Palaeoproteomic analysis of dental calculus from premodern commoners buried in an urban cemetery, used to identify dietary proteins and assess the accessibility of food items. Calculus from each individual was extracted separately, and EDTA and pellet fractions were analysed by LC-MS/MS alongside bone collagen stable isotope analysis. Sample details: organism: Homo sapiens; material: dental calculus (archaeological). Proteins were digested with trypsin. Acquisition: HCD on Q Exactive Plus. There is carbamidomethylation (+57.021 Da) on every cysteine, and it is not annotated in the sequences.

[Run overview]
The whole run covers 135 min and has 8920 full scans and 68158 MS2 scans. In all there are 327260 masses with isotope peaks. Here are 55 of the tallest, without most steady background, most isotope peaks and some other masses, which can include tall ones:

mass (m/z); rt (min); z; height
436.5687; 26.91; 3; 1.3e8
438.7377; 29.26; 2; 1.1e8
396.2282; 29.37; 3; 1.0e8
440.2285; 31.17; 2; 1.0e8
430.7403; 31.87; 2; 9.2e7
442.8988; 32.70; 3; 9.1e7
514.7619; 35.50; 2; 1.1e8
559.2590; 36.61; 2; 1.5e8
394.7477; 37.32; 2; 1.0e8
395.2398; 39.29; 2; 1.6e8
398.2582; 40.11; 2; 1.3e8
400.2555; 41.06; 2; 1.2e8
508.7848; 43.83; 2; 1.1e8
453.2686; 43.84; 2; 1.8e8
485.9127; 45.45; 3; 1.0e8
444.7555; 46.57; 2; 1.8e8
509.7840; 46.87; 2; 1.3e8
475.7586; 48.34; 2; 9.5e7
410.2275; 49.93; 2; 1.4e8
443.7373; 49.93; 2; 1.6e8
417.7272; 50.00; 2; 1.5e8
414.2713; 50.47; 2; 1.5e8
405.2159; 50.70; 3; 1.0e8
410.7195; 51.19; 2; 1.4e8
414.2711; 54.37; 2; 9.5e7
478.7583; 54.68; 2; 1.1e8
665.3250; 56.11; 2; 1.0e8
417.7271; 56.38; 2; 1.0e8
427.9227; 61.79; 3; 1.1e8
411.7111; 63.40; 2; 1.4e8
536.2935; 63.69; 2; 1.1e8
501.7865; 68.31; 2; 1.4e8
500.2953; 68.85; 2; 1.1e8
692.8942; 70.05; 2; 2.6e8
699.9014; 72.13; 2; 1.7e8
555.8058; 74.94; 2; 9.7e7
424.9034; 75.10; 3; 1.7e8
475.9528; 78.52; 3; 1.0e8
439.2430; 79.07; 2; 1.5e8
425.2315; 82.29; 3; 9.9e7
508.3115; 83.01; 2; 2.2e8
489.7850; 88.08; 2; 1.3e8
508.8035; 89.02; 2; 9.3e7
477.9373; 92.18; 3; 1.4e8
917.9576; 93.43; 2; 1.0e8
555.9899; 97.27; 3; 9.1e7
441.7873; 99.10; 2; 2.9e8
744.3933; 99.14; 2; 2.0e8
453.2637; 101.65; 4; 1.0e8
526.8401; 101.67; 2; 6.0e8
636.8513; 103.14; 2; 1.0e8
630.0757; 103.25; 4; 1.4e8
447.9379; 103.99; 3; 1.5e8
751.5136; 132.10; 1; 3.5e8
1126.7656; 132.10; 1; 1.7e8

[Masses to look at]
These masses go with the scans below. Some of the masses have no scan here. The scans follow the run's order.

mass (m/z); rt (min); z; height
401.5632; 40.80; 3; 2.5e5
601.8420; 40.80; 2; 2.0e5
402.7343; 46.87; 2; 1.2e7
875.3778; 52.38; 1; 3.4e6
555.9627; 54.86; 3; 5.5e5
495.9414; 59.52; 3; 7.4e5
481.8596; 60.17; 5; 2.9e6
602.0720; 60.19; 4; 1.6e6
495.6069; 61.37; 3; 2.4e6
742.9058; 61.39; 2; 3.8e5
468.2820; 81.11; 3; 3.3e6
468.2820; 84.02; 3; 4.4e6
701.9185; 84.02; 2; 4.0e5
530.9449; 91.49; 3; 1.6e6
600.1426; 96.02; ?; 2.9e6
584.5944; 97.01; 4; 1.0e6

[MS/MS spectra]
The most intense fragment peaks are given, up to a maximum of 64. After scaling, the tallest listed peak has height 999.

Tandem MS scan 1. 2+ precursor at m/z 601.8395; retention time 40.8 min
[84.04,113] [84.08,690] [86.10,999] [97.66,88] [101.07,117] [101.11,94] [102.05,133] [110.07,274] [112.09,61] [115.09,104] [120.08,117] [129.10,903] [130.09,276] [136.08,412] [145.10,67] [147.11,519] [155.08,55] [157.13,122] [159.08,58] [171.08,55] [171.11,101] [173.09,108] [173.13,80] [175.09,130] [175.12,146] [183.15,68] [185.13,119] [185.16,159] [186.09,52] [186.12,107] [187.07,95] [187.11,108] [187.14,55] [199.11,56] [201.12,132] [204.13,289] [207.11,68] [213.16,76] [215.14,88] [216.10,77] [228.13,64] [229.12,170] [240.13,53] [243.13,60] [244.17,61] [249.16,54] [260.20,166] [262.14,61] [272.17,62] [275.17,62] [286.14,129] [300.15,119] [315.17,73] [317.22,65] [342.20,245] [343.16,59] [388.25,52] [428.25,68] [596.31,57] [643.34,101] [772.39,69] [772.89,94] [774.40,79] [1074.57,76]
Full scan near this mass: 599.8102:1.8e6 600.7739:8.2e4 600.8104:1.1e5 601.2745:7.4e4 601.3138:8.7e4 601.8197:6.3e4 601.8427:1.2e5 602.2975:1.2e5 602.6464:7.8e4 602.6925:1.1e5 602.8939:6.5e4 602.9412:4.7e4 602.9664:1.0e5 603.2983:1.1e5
Match: KSVSQLGDLAGK [0.85]
Annotated peaks: 86.10 is imm(L/I), 129.10 is y1-H2O, 84.08 is imm(K-NH3), 147.11 is y1, 204.13 is y2, 130.09 is y1-NH3, 286.14 is int. LGD, 300.15 is int. DLA, 101.07 is imm(Q), 84.04 is imm(Q-NH3), 187.11 is y2-NH3, 186.12 is y2-H2O, 101.11 is a1, 1074.57 is y11, 315.17 is int. VSQ, 428.25 is int. VSQL, 275.17 is y3, 199.11 is b2-NH3, 388.25 is y4

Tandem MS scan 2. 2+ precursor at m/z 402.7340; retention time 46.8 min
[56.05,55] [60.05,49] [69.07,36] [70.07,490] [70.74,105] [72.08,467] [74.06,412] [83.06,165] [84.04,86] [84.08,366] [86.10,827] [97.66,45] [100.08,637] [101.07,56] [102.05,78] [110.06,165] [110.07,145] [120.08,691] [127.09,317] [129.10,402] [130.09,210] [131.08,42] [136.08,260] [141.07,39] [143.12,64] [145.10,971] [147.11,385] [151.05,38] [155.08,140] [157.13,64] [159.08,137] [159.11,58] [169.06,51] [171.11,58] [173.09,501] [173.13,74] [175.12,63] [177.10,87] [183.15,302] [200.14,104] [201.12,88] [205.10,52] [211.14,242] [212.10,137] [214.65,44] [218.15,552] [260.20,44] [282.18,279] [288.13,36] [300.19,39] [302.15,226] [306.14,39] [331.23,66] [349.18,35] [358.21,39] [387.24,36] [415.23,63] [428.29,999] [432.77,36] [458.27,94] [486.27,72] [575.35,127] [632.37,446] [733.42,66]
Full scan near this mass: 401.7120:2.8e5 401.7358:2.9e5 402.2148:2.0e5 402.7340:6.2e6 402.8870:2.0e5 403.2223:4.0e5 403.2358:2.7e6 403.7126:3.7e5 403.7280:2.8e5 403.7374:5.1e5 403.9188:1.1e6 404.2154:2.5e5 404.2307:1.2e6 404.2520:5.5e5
Match: ATGFPIAK [0.99]
Annotated peaks: 428.29 is y4, 145.10 is a2, 86.10 is imm(L/I), 120.08 is imm(F), 218.15 is y2, 173.09 is b2, 70.07 is imm(P), 632.37 is y6, 74.06 is imm(T), 129.10 is y1-H2O, 147.11 is y1, 84.08 is imm(K-NH3), 183.15 is int. PI-CO, 282.18 is int. PIA, 211.14 is int. PI, 302.15 is int. GFP, 130.09 is y1-NH3, 155.08 is b2-H2O, 159.08 is int. TG, 212.10 is b3-H2O, 575.35 is y5, 200.14 is y2-H2O, 201.12 is y2-NH3, 177.10 is int. GF-CO, 331.23 is y3, 733.42 is y7, 415.23 is int. GFPI, 205.10 is int. GF, 214.65 is y4++, 131.08 is int. TG-CO, 306.14 is int. TGF, 141.07 is int. TG-H2O, 358.21 is y7-H2O++, 288.13 is int. TGF-H2O

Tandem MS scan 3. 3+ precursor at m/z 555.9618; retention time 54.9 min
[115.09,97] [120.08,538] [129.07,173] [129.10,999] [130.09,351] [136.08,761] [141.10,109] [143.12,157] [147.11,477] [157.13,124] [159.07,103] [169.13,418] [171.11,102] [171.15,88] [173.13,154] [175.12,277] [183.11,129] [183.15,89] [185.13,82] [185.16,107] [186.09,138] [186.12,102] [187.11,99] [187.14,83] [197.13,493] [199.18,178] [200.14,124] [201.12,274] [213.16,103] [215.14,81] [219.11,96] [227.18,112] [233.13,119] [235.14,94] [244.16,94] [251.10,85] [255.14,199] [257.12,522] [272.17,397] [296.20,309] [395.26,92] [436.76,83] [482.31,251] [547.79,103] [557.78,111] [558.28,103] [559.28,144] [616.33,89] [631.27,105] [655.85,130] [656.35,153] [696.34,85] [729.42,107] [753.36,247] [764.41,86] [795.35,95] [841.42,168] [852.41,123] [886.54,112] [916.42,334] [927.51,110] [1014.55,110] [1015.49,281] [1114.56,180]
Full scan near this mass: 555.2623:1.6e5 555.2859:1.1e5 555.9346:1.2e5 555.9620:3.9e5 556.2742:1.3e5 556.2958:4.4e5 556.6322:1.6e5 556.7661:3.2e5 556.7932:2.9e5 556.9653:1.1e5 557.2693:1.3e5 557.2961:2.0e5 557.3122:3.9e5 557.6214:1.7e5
Match: AGQVPVVVYGHGTEPR [0.99]
Annotated peaks: 136.08 is imm(Y), 257.12 is b3, 272.17 is y2, 916.42 is y8, 296.20 is int. VPV, 1015.49 is y9, 175.12 is y1, 753.36 is y7, 255.14 is y2-NH3, 1114.56 is y10, 129.07 is b2, 656.35 is y12++ isotope, 559.28 is y5, 655.85 is y12++, 557.78 is y10++, 395.26 is int. VPVV, 696.34 is y6

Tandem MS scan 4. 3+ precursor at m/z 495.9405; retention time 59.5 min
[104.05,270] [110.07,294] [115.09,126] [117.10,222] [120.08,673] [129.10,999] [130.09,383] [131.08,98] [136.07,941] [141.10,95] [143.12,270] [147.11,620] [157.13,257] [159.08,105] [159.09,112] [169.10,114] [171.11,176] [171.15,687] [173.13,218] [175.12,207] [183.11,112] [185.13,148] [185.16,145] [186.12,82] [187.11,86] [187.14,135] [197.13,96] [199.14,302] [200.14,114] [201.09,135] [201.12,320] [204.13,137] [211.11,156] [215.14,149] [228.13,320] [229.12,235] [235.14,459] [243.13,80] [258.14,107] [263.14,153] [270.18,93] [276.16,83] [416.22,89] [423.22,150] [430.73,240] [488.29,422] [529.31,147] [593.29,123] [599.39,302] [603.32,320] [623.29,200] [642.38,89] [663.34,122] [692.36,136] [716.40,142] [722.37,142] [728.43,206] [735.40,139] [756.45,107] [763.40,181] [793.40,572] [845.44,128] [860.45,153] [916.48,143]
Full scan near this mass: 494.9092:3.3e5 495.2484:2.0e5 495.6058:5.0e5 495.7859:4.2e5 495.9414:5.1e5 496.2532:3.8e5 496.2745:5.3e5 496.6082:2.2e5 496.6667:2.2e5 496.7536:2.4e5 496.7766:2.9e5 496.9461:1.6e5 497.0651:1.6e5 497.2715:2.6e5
Match: VQVELAEIDQRGK selected as M+1 [0.99]
Annotated peaks: 129.10 is y1-H2O, 147.11 is y1, 488.29 is y4, 130.09 is y1-NH3, 603.32 is y5, 228.13 is b2, 211.11 is b2-NH3, 423.22 is y7++, 916.48 is y8, 716.40 is y6, 204.13 is y2, 845.44 is y7, 200.14 is a2, 187.11 is y2-NH3, 186.12 is y2-H2O

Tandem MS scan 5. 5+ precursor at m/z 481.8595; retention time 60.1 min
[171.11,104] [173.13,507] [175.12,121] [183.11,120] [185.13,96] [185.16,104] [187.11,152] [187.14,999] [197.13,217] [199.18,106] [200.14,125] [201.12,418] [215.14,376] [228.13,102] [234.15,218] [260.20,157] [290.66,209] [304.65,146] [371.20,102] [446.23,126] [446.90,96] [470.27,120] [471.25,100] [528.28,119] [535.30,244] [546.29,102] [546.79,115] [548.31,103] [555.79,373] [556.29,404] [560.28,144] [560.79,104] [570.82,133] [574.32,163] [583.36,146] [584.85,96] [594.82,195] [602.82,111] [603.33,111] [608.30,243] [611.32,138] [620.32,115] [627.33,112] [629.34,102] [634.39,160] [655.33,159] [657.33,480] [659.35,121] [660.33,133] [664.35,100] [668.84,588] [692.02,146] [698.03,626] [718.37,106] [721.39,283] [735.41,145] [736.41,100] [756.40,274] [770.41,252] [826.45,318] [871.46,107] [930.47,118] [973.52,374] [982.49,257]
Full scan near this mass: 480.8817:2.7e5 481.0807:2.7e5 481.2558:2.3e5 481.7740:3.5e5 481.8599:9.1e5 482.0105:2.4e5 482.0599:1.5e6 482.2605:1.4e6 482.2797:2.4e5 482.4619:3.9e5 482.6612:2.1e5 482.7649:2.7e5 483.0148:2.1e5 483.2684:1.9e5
Match: VTITGRNVEVPEHFAERVHSK [0.99]
Annotated peaks: 698.03 is y18+++, 668.84 is y11++, 173.13 is a2, 201.12 is b2, 556.29 is y9++ isotope, 973.52 is y8, 555.79 is y9++, 826.45 is y7, 535.30 is b10++, 234.15 is y2, 611.32 is y10-H2O++, 660.33 is y11-NH3++, 446.23 is y11+++, 470.27 is y4, 183.11 is b2-H2O, 546.79 is y9-H2O++, 620.32 is y10++, 718.37 is y12++, 371.20 is y3, 664.35 is y17+++

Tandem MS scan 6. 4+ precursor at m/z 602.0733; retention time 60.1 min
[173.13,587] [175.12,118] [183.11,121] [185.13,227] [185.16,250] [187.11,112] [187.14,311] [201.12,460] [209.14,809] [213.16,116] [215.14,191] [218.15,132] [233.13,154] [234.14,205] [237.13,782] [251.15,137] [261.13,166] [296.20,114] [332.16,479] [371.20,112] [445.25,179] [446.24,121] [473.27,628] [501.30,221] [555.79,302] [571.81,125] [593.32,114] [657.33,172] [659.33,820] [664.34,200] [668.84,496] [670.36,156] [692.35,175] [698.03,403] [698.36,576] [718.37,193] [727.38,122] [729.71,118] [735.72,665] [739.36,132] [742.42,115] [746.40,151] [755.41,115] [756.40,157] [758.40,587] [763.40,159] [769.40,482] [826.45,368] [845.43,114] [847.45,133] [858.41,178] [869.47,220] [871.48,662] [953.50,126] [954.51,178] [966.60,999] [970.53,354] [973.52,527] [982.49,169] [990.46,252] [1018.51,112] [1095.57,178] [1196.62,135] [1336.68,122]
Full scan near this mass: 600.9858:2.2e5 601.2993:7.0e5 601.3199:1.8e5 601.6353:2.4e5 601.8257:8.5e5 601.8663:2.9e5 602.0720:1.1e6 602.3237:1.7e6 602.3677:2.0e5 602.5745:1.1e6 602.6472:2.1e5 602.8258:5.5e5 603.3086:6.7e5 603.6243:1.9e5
Same neutral mass as scan 5, at another charge and at about the same time. The peaks in common include that scan's y3, y7, y8, y9++, y11++, y12++, y17+++ and y18+++.
Match: VTITGRNVEVPEHFAERVHSK [0.99]
Annotated peaks: 735.72 is y19+++, 173.13 is a2, 698.36 is y18+++ isotope, 973.52 is y8, 668.84 is y11++, 769.40 is y20+++, 201.12 is b2, 698.03 is y18+++, 826.45 is y7, 970.53 is b9, 555.79 is y9++, 234.14 is y2, 664.34 is y17+++, 718.37 is y12++, 953.50 is b9-NH3, 1336.68 is y11, 183.11 is b2-H2O, 742.42 is b7, 755.41 is y6, 296.20 is b3-H2O, 371.20 is y3

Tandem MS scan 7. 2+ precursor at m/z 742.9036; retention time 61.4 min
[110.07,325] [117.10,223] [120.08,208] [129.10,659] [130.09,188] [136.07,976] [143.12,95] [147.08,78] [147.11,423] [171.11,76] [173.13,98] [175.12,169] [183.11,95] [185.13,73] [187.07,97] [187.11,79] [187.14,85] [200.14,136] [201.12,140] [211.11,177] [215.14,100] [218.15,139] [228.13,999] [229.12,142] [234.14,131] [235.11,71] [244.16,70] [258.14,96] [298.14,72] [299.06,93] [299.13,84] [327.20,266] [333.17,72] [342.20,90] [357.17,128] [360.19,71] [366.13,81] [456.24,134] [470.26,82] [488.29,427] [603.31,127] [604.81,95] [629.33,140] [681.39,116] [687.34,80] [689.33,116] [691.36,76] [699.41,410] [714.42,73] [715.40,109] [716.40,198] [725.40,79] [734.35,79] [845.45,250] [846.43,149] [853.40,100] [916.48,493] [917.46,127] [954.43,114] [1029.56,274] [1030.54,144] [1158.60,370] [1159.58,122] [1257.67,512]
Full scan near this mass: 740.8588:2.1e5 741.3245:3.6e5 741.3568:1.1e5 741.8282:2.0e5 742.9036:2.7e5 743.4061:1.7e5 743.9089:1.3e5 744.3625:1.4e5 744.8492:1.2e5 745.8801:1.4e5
Match: VQVELAEIDQRGK [0.99]
Annotated peaks: 228.13 is b2, 129.10 is y1-H2O, 1257.67 is y11, 916.48 is y8, 488.29 is y4, 147.11 is y1, 1158.60 is y10, 1029.56 is y9, 327.20 is b3, 845.45 is y7, 716.40 is y6, 130.09 is y1-NH3, 211.11 is b2-NH3, 229.12 is int. VE, 201.12 is int. VE-CO, 200.14 is a2, 456.24 is b4, 357.17 is int. QVE, 603.31 is y5, 342.20 is int. VEL, 470.26 is int. QVEL, 187.11 is y2-NH3, 185.13 is int. LA

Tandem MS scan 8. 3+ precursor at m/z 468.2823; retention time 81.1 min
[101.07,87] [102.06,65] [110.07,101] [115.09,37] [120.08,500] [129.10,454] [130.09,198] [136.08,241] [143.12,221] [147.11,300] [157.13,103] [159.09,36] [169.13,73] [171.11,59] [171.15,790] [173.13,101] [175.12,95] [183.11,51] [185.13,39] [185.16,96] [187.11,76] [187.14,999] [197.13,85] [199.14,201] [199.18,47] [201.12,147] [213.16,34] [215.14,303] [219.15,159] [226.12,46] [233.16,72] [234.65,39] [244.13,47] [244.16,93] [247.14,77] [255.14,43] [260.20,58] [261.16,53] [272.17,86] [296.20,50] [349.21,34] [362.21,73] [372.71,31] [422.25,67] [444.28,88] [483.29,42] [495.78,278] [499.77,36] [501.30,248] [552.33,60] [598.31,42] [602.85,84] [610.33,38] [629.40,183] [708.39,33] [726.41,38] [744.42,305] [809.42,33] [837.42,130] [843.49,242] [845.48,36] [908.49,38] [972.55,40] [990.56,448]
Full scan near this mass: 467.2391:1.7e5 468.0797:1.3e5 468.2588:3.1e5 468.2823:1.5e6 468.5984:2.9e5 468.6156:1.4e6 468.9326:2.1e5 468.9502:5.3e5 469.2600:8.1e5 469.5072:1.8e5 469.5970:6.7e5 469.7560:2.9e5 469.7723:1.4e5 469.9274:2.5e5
Match: VVTIFVDKGPSLK [0.99]
Annotated peaks: 187.14 is int. TI-CO, 171.15 is a2, 120.08 is imm(F), 129.10 is y1-H2O, 990.56 is y9, 744.42 is y7, 215.14 is int. TI, 147.11 is y1, 495.78 is y9++, 501.30 is y5, 843.49 is y8, 199.14 is b2, 130.09 is y1-NH3, 629.40 is y6, 219.15 is int. FV-CO, 201.12 is int. VT, 173.13 is int. VT-CO, 444.28 is y4, 197.13 is int. TI-H2O, 602.85 is y11++, 247.14 is int. FV, 362.21 is int. TIF, 233.16 is int. IF-CO, 422.25 is y8++, 552.33 is y10++, 260.20 is y2, 261.16 is int. IF, 183.11 is int. VT-H2O, 244.13 is int. DK, 483.29 is y5-H2O, 972.55 is y9-H2O, 726.41 is y7-H2O, 372.71 is y7++

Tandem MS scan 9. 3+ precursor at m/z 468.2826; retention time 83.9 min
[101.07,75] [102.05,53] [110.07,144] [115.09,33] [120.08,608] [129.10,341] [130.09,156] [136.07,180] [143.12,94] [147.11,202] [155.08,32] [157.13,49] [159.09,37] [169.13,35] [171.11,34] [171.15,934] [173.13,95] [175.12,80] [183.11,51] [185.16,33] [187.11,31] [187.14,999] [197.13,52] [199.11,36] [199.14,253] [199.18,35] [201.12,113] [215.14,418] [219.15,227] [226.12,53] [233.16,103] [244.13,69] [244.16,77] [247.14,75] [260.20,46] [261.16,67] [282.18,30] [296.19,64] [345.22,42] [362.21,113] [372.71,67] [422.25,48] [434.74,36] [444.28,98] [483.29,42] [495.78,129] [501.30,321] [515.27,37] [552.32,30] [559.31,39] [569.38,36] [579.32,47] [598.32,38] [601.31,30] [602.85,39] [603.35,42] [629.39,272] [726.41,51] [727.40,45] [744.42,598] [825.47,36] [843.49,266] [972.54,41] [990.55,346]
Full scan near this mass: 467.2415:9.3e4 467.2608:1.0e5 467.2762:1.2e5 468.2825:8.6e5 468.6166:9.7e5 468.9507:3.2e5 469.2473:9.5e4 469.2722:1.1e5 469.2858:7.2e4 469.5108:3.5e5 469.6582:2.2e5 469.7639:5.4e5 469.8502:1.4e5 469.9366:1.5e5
The same precursor as scan 8, but 3 min later. Shared peaks include scan 8's y7, y7++, y8, y8++, y9, y9++, y10++ and y11++.
Match: VVTIFVDKGPSLK [0.99]
Annotated peaks: 187.14 is int. TI-CO, 171.15 is a2, 120.08 is imm(F), 744.42 is y7, 215.14 is int. TI, 990.55 is y9, 129.10 is y1-H2O, 501.30 is y5, 629.39 is y6, 843.49 is y8, 199.14 is b2, 219.15 is int. FV-CO, 147.11 is y1, 130.09 is y1-NH3, 495.78 is y9++, 201.12 is int. VT, 362.21 is int. TIF, 233.16 is int. IF-CO, 444.28 is y4, 173.13 is int. VT-CO, 247.14 is int. FV, 244.13 is int. DK, 261.16 is int. IF, 372.71 is y7++, 197.13 is int. TI-H2O, 183.11 is int. VT-H2O, 726.41 is y7-H2O, 422.25 is y8++, 260.20 is y2, 727.40 is y7-NH3, 483.29 is y5-H2O, 603.35 is y11++ isotope, 972.54 is y9-H2O, 602.85 is y11++, 825.47 is y8-H2O, 155.08 is int. GP, 552.32 is y10++, 282.18 is b3-H2O

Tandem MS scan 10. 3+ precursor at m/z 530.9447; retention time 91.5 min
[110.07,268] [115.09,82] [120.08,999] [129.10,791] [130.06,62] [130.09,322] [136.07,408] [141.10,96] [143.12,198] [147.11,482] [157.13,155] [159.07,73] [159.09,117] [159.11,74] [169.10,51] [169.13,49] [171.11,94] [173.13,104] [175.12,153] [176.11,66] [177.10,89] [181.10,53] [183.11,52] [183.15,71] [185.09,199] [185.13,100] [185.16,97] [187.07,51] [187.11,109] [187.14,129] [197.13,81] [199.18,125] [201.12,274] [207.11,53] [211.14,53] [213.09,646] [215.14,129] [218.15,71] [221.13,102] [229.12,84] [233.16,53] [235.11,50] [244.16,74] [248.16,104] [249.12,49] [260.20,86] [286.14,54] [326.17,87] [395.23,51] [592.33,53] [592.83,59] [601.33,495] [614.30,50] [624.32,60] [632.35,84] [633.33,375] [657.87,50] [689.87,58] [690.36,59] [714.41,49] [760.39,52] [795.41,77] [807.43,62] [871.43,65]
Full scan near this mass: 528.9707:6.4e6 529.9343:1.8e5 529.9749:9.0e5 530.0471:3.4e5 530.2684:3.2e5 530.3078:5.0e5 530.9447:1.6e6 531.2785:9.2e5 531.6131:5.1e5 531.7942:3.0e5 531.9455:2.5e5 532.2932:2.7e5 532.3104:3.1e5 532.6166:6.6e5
Match: PDIPM(ox)ELRVEFTK [0.75]
Annotated peaks: 120.08 is imm(F), 129.10 is y1-H2O, 213.09 is b2, 601.33 is y10-CH4SO++, 147.11 is y1, 633.33 is y10++, 130.09 is y1-NH3, 185.09 is a2, 248.16 is y2, 326.17 is b3, 624.32 is y10-H2O++, 689.87 is y11++, 395.23 is y3, 657.87 is y11-CH4SO++

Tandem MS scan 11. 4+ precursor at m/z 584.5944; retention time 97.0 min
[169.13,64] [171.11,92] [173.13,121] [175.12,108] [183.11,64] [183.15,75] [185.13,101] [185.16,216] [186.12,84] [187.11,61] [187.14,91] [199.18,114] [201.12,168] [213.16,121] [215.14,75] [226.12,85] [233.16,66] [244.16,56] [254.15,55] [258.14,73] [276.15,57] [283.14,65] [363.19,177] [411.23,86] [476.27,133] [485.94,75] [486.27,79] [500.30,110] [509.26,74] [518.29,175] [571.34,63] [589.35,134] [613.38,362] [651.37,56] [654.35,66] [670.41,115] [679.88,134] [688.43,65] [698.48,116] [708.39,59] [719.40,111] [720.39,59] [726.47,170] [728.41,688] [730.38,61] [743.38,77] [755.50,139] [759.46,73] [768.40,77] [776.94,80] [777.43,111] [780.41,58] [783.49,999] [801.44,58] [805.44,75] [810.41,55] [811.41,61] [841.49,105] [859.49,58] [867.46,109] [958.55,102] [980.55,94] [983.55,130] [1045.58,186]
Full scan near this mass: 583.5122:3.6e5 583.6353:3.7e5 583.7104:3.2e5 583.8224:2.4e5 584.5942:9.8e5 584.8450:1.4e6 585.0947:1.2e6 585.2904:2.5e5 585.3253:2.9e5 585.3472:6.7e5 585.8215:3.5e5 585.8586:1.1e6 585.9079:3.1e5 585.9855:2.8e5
Match: MRLVLLGPPGAGKGTQAVILSEK [0.99]
Annotated peaks: 783.49 is b7, 728.41 is y15++, 613.38 is b5, 185.16 is int. LV-CO, 1045.58 is y10, 363.19 is y3, 518.29 is y16+++, 726.47 is b6, 201.12 is b3++, 679.88 is y14++, 589.35 is y5, 476.27 is y4, 213.16 is int. LV, 670.41 is y6-H2O, 719.40 is y15-H2O++, 777.43 is y16++ isotope, 500.30 is b4, 171.11 is int. LG, 411.23 is int. PGAGK, 226.12 is int. PGA, 186.12 is int. GK, 776.94 is y16++, 486.27 is y9-NH3++, 485.94 is y15+++, 805.44 is y17++, 258.14 is y2-H2O, 759.46 is y7, 283.14 is int. PGAG, 688.43 is y6, 571.34 is y5-H2O, 276.15 is y2, 651.37 is y13++

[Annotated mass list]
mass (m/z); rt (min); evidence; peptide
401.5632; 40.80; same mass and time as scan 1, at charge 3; KSVSQLGDLAGK
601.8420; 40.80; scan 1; KSVSQLGDLAGK
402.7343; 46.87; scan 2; ATGFPIAK
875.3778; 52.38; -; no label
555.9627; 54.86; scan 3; AGQVPVVVYGHGTEPR
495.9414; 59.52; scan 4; VQVELAEIDQRGK selected as M+1
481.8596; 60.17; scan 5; VTITGRNVEVPEHFAERVHSK
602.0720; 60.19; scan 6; VTITGRNVEVPEHFAERVHSK
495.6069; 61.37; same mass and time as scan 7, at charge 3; VQVELAEIDQRGK
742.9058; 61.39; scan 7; VQVELAEIDQRGK
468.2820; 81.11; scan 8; VVTIFVDKGPSLK
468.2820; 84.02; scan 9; VVTIFVDKGPSLK
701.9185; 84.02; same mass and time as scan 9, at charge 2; VVTIFVDKGPSLK
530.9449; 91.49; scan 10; PDIPM(ox)ELRVEFTK (uncertain)
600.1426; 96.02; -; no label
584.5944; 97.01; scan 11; MRLVLLGPPGAGKGTQAVILSEK